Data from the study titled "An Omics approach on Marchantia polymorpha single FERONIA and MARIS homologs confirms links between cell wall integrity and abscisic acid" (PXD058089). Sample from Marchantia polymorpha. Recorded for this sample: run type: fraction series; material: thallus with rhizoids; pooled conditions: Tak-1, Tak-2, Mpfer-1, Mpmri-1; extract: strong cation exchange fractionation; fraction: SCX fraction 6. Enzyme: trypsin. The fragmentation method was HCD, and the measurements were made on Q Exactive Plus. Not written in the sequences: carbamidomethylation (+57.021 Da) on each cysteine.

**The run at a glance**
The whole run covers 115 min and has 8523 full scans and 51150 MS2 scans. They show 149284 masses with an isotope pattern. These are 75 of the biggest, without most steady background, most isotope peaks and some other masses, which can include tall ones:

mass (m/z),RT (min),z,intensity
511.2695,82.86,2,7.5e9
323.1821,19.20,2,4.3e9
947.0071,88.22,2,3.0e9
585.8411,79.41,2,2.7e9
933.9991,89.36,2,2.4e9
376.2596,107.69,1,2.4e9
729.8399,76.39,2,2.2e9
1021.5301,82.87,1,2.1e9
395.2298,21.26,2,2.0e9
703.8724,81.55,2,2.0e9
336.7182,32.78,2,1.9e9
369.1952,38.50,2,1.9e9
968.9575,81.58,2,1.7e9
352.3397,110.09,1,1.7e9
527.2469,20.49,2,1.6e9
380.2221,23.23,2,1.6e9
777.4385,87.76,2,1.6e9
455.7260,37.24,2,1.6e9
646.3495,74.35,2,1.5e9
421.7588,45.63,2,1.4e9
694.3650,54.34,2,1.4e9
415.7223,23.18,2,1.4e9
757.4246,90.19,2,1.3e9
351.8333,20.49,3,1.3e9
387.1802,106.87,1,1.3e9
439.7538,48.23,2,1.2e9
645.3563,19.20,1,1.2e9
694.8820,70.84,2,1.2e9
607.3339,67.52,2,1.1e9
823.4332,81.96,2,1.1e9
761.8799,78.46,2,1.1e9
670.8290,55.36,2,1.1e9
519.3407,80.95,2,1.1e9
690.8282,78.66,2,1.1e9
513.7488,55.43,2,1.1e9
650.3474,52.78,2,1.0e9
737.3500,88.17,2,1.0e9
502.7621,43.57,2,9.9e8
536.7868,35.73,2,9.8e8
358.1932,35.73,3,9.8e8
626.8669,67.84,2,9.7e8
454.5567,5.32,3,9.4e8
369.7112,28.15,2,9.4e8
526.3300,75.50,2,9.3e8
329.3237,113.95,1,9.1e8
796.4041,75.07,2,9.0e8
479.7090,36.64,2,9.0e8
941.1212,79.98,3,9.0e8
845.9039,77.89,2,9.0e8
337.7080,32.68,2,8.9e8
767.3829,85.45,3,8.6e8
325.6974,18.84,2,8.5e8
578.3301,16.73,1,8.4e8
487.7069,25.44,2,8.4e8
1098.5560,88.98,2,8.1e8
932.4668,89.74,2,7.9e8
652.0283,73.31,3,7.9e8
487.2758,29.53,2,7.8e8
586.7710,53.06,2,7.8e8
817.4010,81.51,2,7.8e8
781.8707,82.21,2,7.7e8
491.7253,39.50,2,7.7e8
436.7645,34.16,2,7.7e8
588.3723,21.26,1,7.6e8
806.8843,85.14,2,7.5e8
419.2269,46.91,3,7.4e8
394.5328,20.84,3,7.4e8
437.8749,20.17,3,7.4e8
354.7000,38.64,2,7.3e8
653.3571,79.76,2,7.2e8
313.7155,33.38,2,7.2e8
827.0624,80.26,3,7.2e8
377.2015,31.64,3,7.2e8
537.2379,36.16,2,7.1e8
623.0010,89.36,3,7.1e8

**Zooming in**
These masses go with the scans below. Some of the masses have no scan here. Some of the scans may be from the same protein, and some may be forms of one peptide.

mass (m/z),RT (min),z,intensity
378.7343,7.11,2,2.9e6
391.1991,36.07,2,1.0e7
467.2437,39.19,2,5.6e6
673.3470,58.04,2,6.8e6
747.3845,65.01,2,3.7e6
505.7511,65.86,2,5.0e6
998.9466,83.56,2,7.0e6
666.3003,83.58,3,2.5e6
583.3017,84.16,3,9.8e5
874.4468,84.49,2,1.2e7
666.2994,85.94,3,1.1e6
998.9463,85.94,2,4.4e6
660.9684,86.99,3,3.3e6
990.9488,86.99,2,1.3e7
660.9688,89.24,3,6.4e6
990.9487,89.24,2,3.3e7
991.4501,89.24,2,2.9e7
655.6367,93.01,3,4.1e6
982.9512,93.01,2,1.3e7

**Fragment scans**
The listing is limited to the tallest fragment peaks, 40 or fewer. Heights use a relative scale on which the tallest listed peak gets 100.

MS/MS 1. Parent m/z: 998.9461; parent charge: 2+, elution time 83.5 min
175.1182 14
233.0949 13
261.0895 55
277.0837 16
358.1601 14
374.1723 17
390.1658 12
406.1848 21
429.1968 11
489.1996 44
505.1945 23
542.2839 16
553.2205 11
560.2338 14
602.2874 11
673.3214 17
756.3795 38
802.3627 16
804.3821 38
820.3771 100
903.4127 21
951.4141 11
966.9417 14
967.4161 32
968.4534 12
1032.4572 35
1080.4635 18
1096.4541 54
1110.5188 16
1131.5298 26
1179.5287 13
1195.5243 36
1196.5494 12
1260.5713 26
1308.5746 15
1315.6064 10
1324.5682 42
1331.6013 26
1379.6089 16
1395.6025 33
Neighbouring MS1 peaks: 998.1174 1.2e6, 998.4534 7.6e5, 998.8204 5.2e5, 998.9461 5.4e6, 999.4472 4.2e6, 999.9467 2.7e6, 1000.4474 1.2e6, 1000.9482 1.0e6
Peptide call: MELDLAEVEM(ox)PGLM(ox)ACR [0.99]
Assignments:
  175.1182 y1
  406.1848 y3
  553.2205 y4
  820.3771 y7
  967.4161 y8
  1096.4541 y9
  1195.5243 y10
  1324.5682 y11
  1395.6025 y12
  261.0895 b2
  374.1723 b3
  489.1996 b4
  602.2874 b5
  673.3214 b6
  802.3627 b7
  756.3795 y7-CH4SO
  903.4127 y8-CH4SO
  1032.4572 y9-CH4SO
  1131.5298 y10-CH4SO
  1260.5713 y11-CH4SO
  1331.6013 y12-CH4SO
  233.0949 a2
  966.9417 precursor-CH4SO++
  277.0837 int. EM(ox)
  358.1601 int. ELD
  429.1968 int. DLAE
  505.1945 int. EVEM(ox)

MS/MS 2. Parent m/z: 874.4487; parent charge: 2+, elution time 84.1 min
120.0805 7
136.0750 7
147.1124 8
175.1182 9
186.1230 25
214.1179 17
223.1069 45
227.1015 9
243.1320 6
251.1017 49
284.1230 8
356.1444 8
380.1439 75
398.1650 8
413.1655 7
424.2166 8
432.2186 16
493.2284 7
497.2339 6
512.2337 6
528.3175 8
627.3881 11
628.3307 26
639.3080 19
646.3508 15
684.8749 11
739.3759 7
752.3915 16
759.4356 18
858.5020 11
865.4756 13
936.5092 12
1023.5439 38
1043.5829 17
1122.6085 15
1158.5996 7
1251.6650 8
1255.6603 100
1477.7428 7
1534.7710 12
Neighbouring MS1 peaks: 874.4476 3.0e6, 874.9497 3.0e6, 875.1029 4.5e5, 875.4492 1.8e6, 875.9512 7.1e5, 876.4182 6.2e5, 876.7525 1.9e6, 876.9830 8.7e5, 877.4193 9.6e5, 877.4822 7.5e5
Peptide call: NVGPEEVSALLSQGGYK [0.99]
Assignments:
  147.1124 y1
  424.2166 y4
  639.3080 y6
  752.3915 y7
  865.4756 y8
  936.5092 y9
  1023.5439 y10
  1122.6085 y11
  1251.6650 y12
  1477.7428 y14
  739.3759 y14++
  1534.7710 y15
  214.1179 b2
  497.2339 b5
  186.1230 a2
  284.1230 int. GPE
  356.1444 int. PEE
  413.1655 int. GPEE
  136.0750 Y immonium
Probable second peptide in the scan: SYELPDGQVITIGAER (2+, m/z 874.45): y1 175.1182, b2 251.1017, b3 380.1439, y4 432.2186, b4 493.2284, y6 646.3508, y7 759.4356, y8 858.5020, y10 1043.5829, y12 1255.6603

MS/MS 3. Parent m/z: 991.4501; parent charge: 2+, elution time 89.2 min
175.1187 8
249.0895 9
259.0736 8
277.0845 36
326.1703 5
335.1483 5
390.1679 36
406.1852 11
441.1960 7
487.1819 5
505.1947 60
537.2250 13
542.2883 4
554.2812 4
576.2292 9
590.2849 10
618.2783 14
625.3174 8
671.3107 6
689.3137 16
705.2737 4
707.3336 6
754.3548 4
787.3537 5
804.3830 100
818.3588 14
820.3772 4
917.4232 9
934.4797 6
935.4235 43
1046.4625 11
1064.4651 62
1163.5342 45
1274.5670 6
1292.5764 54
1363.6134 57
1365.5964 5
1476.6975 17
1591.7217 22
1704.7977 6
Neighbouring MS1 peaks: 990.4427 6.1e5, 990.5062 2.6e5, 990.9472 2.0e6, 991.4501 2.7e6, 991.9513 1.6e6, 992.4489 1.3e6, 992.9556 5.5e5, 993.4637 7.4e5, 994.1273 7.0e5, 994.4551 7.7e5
Peptide call: M(ox)ELDLAEVEMPGLMACR selected as M+1 [0.99]
Assignments:
  175.1187 y1
  335.1483 y2
  406.1852 y3
  537.2250 y4
  707.3336 y6
  804.3830 y7
  935.4235 y8
  1064.4651 y9
  1163.5342 y10
  1292.5764 y11
  1363.6134 y12
  1476.6975 y13
  1591.7217 y14
  1704.7977 y15
  277.0845 b2
  390.1679 b3
  505.1947 b4
  618.2783 b5
  689.3137 b6
  818.3588 b7
  917.4232 b8
  1046.4625 b9
  1274.5670 b11
  787.3537 y7-NH3
  259.0736 b2-H2O
  326.1703 b3-CH4SO
  441.1960 b4-CH4SO
  487.1819 b4-H2O
  554.2812 b5-CH4SO
  625.3174 b6-CH4SO
  671.3107 b6-H2O
  754.3548 b7-CH4SO
  249.0895 a2
  590.2849 a5

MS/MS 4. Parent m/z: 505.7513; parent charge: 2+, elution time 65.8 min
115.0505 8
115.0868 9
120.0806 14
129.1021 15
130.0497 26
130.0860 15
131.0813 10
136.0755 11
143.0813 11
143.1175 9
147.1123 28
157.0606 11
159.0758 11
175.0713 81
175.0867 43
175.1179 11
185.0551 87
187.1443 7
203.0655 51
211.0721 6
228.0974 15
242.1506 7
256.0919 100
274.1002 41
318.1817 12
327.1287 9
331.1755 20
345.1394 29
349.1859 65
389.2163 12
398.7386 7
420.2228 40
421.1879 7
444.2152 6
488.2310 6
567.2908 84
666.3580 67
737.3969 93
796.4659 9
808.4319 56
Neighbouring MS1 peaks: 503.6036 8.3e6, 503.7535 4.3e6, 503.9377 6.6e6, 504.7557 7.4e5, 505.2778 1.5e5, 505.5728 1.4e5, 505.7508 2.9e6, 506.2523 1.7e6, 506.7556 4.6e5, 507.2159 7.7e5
Peptide call: DSAAVFAW(ox)K [0.90]
Assignments:
  147.1123 y1
  349.1859 y2
  420.2228 y3
  567.2908 y4
  666.3580 y5
  737.3969 y6
  808.4319 y7
  203.0655 b2
  274.1002 b3
  345.1394 b4
  129.1021 y1-H2O
  130.0860 y1-NH3
  331.1755 y2-H2O
  185.0551 b2-H2O
  256.0919 b3-H2O
  327.1287 b4-H2O
  175.0713 a2
  115.0868 int. AA-CO
  131.0813 int. SA-CO
  143.0813 int. AA
  159.0758 int. SA
  242.1506 int. AAV
  318.1817 int. AVF
  389.2163 int. AAVF
  421.1879 int. FAW(ox)
  120.0806 F immonium

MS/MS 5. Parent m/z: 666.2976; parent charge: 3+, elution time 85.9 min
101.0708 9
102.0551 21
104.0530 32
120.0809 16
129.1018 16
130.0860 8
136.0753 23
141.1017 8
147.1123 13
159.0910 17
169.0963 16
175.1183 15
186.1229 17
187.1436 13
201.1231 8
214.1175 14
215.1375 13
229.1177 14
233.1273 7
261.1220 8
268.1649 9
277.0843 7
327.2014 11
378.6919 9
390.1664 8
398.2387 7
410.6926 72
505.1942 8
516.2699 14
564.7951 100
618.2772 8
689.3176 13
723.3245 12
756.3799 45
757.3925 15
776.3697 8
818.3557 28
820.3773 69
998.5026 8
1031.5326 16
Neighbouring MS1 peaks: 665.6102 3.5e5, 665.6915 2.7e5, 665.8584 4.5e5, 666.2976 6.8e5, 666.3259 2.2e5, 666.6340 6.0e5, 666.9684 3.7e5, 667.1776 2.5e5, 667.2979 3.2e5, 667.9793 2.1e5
Peptide call: M(ox)ELDLAEVEMPGLM(ox)ACR [0.99]
Assignments:
  175.1183 y1
  723.3245 y6
  820.3773 y7
  410.6926 y7++
  277.0843 b2
  390.1664 b3
  505.1942 b4
  618.2772 b5
  689.3176 b6
  818.3557 b7
  756.3799 y7-CH4SO
  378.6919 y7-CH4SO++
  268.1649 int. PGL
  102.0551 E immonium
  104.0530 M immonium

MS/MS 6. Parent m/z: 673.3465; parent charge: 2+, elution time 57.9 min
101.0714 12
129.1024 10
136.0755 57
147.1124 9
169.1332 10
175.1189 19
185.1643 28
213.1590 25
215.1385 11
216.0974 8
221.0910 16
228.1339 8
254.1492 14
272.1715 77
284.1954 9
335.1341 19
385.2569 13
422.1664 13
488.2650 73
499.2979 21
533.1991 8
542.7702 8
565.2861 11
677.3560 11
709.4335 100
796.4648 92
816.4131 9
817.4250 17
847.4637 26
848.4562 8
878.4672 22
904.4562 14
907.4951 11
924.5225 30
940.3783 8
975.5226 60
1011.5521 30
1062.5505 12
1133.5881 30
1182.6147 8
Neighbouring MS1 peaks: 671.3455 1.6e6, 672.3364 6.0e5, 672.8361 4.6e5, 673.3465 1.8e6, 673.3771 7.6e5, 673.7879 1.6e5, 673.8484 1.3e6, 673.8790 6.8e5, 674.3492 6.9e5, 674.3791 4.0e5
Peptide call: YGNSQSPINIPR [0.99]
Assignments:
  175.1189 y1
  272.1715 y2
  385.2569 y3
  499.2979 y4
  709.4335 y6
  796.4648 y7
  924.5225 y8
  1011.5521 y9
  1182.6147 y11
  221.0910 b2
  335.1341 b3
  422.1664 b4
  907.4951 y8-NH3
  533.1991 b5-NH3
  216.0974 int. SQ
  228.1339 int. IN
  101.0714 Q immonium
  136.0755 Y immonium
Probable second peptide in the scan: LVASPPVYTATAR (2+, m/z 673.38): b2 213.1590, b3 284.1954, y8 878.4672, y9 975.5226, y10 1062.5505, y11 1133.5881

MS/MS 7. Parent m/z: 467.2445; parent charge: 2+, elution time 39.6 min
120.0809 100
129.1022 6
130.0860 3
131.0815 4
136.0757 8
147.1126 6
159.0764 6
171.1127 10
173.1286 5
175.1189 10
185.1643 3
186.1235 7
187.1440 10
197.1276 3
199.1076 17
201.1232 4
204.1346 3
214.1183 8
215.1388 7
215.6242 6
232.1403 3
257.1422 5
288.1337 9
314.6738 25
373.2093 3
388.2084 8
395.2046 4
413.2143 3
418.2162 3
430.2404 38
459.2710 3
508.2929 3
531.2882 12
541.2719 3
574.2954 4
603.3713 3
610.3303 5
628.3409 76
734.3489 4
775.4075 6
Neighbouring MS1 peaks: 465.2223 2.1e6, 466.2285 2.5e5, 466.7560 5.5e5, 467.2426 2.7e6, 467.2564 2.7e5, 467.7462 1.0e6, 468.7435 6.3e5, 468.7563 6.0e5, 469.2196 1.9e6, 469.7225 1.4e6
Peptide call: ASFPTPSAR [0.99]
Assignments:
  175.1189 y1
  430.2404 y4
  215.6242 y4++
  531.2882 y5
  628.3409 y6
  314.6738 y6++
  775.4075 y7
  388.2084 y7++
  159.0764 b2
  413.2143 y4-NH3
  257.1422 y5-H2O++
  610.3303 y6-H2O
  288.1337 b3-H2O
  131.0815 a2
  171.1127 int. PT-CO
  199.1076 int. PT
  120.0809 F immonium

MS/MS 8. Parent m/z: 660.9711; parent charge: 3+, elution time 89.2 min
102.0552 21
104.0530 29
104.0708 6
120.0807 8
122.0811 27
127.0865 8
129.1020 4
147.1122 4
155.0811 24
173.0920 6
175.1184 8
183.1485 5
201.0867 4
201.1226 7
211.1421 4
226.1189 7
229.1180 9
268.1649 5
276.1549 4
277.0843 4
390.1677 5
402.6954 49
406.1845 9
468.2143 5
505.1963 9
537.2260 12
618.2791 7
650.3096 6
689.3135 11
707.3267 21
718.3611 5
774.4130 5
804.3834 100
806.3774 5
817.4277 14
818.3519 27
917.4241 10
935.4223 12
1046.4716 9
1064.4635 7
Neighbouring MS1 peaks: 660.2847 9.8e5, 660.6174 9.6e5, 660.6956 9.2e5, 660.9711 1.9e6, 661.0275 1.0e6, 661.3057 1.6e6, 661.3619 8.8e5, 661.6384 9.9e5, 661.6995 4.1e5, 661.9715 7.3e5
Compared with scan 5, this peptide measures about 15.98 Da lighter. Shared peaks include that scan's b2, b3, b4, b5, b6, b7 and y1. Shifted by that mass, divided by the ion's charge: that scan's y7 to 804.3834, y7++ to 402.6954.
Peptide call: M(ox)ELDLAEVEMPGLMACR [0.99]
Assignments:
  175.1184 y1
  406.1845 y3
  537.2260 y4
  650.3096 y5
  707.3267 y6
  804.3834 y7
  402.6954 y7++
  935.4223 y8
  468.2143 y8++
  1064.4635 y9
  277.0843 b2
  390.1677 b3
  505.1963 b4
  618.2791 b5
  689.3135 b6
  818.3519 b7
  917.4241 b8
  1046.4716 b9
  127.0865 int. PG-CO
  155.0811 int. PG
  173.0920 int. AE-CO
  201.0867 int. AE
  201.1226 int. LD-CO
  229.1180 int. LD
  268.1649 int. PGL
  102.0552 E immonium
  104.0530 M immonium

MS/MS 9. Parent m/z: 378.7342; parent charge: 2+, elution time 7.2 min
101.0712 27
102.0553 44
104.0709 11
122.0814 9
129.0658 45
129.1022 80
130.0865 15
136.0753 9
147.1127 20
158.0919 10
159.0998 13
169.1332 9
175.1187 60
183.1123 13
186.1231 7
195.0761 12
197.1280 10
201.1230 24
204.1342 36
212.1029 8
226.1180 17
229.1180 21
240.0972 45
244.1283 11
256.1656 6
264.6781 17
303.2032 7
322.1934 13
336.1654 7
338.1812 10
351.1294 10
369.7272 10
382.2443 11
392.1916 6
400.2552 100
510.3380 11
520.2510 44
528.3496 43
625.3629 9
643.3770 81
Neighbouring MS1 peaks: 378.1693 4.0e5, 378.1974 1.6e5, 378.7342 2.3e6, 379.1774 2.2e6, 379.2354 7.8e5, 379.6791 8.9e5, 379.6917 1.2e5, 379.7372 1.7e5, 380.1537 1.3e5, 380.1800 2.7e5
Peptide call: LDKPVGK [0.99]
Assignments:
  147.1127 y1
  204.1342 y2
  303.2032 y3
  400.2552 y4
  528.3496 y5
  264.6781 y5++
  643.3770 y6
  322.1934 y6++
  229.1180 b2
  129.1022 y1-H2O
  130.0865 y1-NH3
  186.1231 y2-H2O
  382.2443 y4-H2O
  256.1656 y5-NH3++
  625.3629 y6-H2O
  201.1230 a2
  369.7272 precursor-H2O++
  169.1332 int. PV-CO
  197.1280 int. PV
  244.1283 int. DK

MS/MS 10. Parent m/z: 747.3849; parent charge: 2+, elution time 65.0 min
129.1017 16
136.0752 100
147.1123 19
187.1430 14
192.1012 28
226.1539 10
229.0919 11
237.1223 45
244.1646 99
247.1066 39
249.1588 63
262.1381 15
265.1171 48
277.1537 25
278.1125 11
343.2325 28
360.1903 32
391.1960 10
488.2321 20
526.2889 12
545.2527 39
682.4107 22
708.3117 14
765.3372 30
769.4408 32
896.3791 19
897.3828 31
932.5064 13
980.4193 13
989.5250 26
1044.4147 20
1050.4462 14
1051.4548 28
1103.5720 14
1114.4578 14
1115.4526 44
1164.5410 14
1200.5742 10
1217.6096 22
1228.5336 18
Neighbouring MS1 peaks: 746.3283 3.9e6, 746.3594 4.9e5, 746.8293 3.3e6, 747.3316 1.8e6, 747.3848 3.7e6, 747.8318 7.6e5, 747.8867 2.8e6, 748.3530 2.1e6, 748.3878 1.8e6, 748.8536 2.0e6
Peptide call: LYNNGYSPEIVPK [0.99]
Assignments:
  147.1123 y1
  244.1646 y2
  343.2325 y3
  682.4107 y6
  769.4408 y7
  932.5064 y8
  989.5250 y9
  1103.5720 y10
  1217.6096 y11
  277.1537 b2
  391.1960 b3
  129.1017 y1-H2O
  226.1539 y2-H2O
  1200.5742 y11-NH3
  249.1588 a2
  229.0919 int. NN
  278.1125 int. YN
  136.0752 Y immonium
Probable second peptide in the scan: YTIAM(ox)MGYGPEDK (2+, m/z 746.33): y2 262.1381, b2 265.1171, y4 488.2321, y5 545.2527, y7 765.3372, y8 896.3791

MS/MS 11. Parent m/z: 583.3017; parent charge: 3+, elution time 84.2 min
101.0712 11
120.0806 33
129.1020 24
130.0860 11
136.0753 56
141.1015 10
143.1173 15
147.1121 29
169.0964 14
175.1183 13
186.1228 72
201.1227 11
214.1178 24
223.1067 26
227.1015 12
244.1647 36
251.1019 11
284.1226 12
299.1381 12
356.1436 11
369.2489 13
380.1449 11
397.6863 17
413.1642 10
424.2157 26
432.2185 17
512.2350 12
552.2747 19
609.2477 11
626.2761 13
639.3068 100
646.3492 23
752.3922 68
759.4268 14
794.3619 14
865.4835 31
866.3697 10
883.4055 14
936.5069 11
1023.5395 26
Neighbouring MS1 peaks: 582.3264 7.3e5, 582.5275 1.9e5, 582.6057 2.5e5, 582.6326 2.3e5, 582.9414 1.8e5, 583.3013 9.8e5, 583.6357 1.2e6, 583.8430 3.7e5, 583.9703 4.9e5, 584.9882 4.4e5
The same neutral mass as scan 2, in a different charge state and at about the same time. The peaks in common include scan 2's b2, y1, y4, y6, y7, y8, y9 and y10.
Peptide call: NVGPEEVSALLSQGGYK [0.99]
Assignments:
  147.1121 y1
  424.2157 y4
  552.2747 y5
  639.3068 y6
  752.3922 y7
  865.4835 y8
  936.5069 y9
  1023.5395 y10
  214.1178 b2
  626.2761 b6
  883.4055 b9
  129.1020 y1-H2O
  130.0860 y1-NH3
  609.2477 b6-NH3
  794.3619 b8-H2O
  186.1228 a2
  201.1227 int. LS
  227.1015 int. PE
  284.1226 int. GPE
  356.1436 int. PEE
  413.1642 int. GPEE
  101.0712 Q immonium
  136.0753 Y immonium

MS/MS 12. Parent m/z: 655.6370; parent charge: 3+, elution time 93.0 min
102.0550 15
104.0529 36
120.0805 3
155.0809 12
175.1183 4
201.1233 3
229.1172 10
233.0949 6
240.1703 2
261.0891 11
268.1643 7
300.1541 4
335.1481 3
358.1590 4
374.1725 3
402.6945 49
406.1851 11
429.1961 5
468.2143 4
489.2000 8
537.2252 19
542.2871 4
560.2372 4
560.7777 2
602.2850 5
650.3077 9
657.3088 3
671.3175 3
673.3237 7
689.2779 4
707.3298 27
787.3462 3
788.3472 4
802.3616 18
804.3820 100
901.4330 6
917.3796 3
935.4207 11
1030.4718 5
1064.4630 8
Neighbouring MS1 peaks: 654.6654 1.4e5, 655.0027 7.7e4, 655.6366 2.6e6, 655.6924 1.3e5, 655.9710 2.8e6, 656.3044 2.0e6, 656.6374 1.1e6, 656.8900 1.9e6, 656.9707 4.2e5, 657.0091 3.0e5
Against scan 8, the neutral mass is about 16.00 Da lighter. Shared peaks include that scan's y4, y5, y6, y7, y7++, y8, y8++ and y9. Moved by the same mass: that scan's b2 to 261.0891, b3 to 374.1725, b4 to 489.2000, b5 to 602.2850, b6 to 673.3237.
Peptide call: MELDLAEVEMPGLMACR [0.99]
Assignments:
  175.1183 y1
  335.1481 y2
  406.1851 y3
  537.2252 y4
  650.3077 y5
  707.3298 y6
  804.3820 y7
  402.6945 y7++
  935.4207 y8
  468.2143 y8++
  1064.4630 y9
  261.0891 b2
  374.1725 b3
  489.2000 b4
  602.2850 b5
  673.3237 b6
  802.3616 b7
  901.4330 b8
  1030.4718 b9
  233.0949 a2
  155.0809 int. PG
  201.1233 int. LD-CO
  229.1172 int. LD
  268.1643 int. PGL
  300.1541 int. DLA
  358.1590 int. ELD
  429.1961 int. DLAE
  102.0550 E immonium
  104.0529 M immonium

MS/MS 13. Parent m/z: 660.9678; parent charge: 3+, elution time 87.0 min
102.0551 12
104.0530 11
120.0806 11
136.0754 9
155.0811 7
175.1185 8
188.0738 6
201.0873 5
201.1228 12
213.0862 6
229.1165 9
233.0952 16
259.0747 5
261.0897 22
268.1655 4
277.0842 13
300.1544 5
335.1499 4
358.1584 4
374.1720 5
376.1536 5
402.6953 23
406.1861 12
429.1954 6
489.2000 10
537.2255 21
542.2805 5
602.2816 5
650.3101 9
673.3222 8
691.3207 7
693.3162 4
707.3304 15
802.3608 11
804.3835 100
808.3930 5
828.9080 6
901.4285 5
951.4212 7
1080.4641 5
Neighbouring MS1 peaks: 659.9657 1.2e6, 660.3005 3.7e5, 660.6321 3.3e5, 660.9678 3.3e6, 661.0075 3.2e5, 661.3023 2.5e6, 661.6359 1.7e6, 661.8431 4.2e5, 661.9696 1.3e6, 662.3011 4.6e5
Same precursor as scan 8, but 2 min earlier. A modification may sit on another residue here, which would move the fragments between the two sites. The peaks in common include scan 8's y1, y3, y4, y5, y6, y7 and y7++.
Peptide call: MELDLAEVEM(ox)PGLMACR [0.99]
Assignments:
  175.1185 y1
  335.1499 y2
  406.1861 y3
  537.2255 y4
  650.3101 y5
  707.3304 y6
  804.3835 y7
  402.6953 y7++
  951.4212 y8
  1080.4641 y9
  261.0897 b2
  374.1720 b3
  489.2000 b4
  602.2816 b5
  673.3222 b6
  802.3608 b7
  901.4285 b8
  233.0952 a2
  155.0811 int. PG
  201.0873 int. AE
  201.1228 int. LD-CO
  229.1165 int. LD
  259.0747 int. EM(ox)-H2O
  268.1655 int. PGL
  277.0842 int. EM(ox)
  300.1544 int. DLA
  358.1584 int. ELD
  376.1536 int. VEM(ox)
  429.1954 int. DLAE
  102.0551 E immonium
  104.0530 M immonium

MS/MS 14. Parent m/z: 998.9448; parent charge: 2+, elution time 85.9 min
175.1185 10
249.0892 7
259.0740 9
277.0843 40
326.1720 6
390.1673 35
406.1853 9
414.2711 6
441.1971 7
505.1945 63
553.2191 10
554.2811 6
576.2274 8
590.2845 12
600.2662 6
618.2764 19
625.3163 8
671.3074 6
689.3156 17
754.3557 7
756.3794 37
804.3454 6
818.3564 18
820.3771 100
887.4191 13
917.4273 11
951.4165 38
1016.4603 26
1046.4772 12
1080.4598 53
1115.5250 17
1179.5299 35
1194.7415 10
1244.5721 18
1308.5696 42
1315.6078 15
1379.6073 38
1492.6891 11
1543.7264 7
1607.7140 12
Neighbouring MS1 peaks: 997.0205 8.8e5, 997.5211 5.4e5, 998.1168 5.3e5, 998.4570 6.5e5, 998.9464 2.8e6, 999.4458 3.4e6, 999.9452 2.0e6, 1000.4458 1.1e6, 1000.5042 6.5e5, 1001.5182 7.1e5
The same precursor as scan 1, but 2 min later. A modification may sit on another residue here, which would move the fragments between the two sites. Shared peaks include scan 1's y1, y3, y4 and y7.
Peptide call: M(ox)ELDLAEVEMPGLM(ox)ACR [0.99]
Assignments:
  175.1185 y1
  406.1853 y3
  553.2191 y4
  820.3771 y7
  951.4165 y8
  1080.4598 y9
  1179.5299 y10
  1308.5696 y11
  1379.6073 y12
  1492.6891 y13
  1607.7140 y14
  277.0843 b2
  390.1673 b3
  505.1945 b4
  618.2764 b5
  689.3156 b6
  818.3564 b7
  917.4273 b8
  1046.4772 b9
  756.3794 y7-CH4SO
  887.4191 y8-CH4SO
  1016.4603 y9-CH4SO
  1115.5250 y10-CH4SO
  1244.5721 y11-CH4SO
  1315.6078 y12-CH4SO
  1543.7264 y14-CH4SO
  259.0740 b2-H2O
  326.1720 b3-CH4SO
  441.1971 b4-CH4SO
  554.2811 b5-CH4SO
  600.2662 b5-H2O
  625.3163 b6-CH4SO
  671.3074 b6-H2O
  754.3557 b7-CH4SO
  249.0892 a2
  590.2845 a5

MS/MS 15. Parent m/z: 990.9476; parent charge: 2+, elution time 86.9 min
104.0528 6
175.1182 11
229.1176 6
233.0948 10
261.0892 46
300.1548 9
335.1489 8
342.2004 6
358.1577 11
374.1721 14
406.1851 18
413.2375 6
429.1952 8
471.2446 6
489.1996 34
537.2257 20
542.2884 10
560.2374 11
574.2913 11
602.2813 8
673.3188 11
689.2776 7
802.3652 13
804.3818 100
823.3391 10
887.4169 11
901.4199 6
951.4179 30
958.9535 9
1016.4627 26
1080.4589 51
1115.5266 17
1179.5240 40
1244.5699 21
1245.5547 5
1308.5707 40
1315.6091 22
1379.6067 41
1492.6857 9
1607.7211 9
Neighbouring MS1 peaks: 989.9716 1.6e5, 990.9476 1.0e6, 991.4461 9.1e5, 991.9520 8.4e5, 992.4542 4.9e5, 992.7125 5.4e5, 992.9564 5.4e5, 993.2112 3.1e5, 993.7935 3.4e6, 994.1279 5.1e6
The same neutral mass as scan 13, in a different charge state and at about the same time. Recurring here: scan 13's b7, y1, y2, y3, y4, y7, y8 and y9.
Peptide call: MELDLAEVEM(ox)PGLMACR [0.99]
Assignments:
  175.1182 y1
  335.1489 y2
  406.1851 y3
  537.2257 y4
  804.3818 y7
  951.4179 y8
  1080.4589 y9
  1179.5240 y10
  1308.5707 y11
  1379.6067 y12
  1492.6857 y13
  1607.7211 y14
  261.0892 b2
  374.1721 b3
  489.1996 b4
  602.2813 b5
  673.3188 b6
  802.3652 b7
  887.4169 y8-CH4SO
  1016.4627 y9-CH4SO
  1115.5266 y10-CH4SO
  1244.5699 y11-CH4SO
  1315.6091 y12-CH4SO
  233.0948 a2
  574.2913 a5
  229.1176 int. LD
  300.1548 int. DLA
  342.2004 int. LDL
  358.1577 int. ELD
  413.2375 int. LDLA
  429.1952 int. DLAE
  471.2446 int. ELDL
  104.0528 M immonium

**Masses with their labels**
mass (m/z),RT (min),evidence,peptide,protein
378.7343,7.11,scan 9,LDKPVGK,Alpha-carbonic anhydrase domain-containing protein (A0A2R6XMJ8)
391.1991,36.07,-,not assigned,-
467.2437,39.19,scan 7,ASFPTPSAR,Alpha-carbonic anhydrase domain-containing protein (A0A2R6XMJ8)
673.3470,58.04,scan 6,YGNSQSPINIPR,a variant or close relative of Alpha-carbonic anhydrase domain-containing protein (A0A2R6XMJ8)
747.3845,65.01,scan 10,LYNNGYSPEIVPK,Alpha-carbonic anhydrase domain-containing protein (A0A2R6XMJ8)
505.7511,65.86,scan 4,DSAAVFAW(ox)K,Adenosylhomocysteinase (A0A176W2L4)
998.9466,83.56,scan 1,MELDLAEVEM(ox)PGLM(ox)ACR,Adenosylhomocysteinase (A0A176W2L4)
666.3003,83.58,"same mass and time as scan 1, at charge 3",MELDLAEVEM(ox)PGLM(ox)ACR,Adenosylhomocysteinase (A0A176W2L4)
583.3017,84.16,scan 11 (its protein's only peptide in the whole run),NVGPEEVSALLSQGGYK,Rhodanese domain-containing protein (A0A176WL94) (rests on one peptide)
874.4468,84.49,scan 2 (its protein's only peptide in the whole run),NVGPEEVSALLSQGGYK,Rhodanese domain-containing protein (A0A176WL94) (rests on one peptide)
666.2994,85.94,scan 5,M(ox)ELDLAEVEMPGLM(ox)ACR,Adenosylhomocysteinase (A0A176W2L4)
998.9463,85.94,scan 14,M(ox)ELDLAEVEMPGLM(ox)ACR,Adenosylhomocysteinase (A0A176W2L4)
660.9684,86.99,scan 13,MELDLAEVEM(ox)PGLMACR,Adenosylhomocysteinase (A0A176W2L4)
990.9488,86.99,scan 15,MELDLAEVEM(ox)PGLMACR,Adenosylhomocysteinase (A0A176W2L4)
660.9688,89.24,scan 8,M(ox)ELDLAEVEMPGLMACR,Adenosylhomocysteinase (A0A176W2L4)
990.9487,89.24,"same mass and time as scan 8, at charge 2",M(ox)ELDLAEVEMPGLMACR,Adenosylhomocysteinase (A0A176W2L4)
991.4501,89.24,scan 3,M(ox)ELDLAEVEMPGLMACR selected as M+1,Adenosylhomocysteinase (A0A176W2L4)
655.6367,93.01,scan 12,MELDLAEVEMPGLMACR,Adenosylhomocysteinase (A0A176W2L4)
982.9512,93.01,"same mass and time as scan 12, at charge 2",MELDLAEVEMPGLMACR,Adenosylhomocysteinase (A0A176W2L4)

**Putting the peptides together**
- Scans 1, 3, 4, 5, 8, 12, 13, 14 and 15: 2 peptides of Adenosylhomocysteinase (AXG93_4360s1170, A0A176W2L4). These scans cover residues 142-158 and 217-225 of its 600 residues.
- Scans 6, 7, 9 and 10: 4 peptides of Alpha-carbonic anhydrase domain-containing protein (MARPO_0008s0109, A0A2R6XMJ8) or of its close relatives.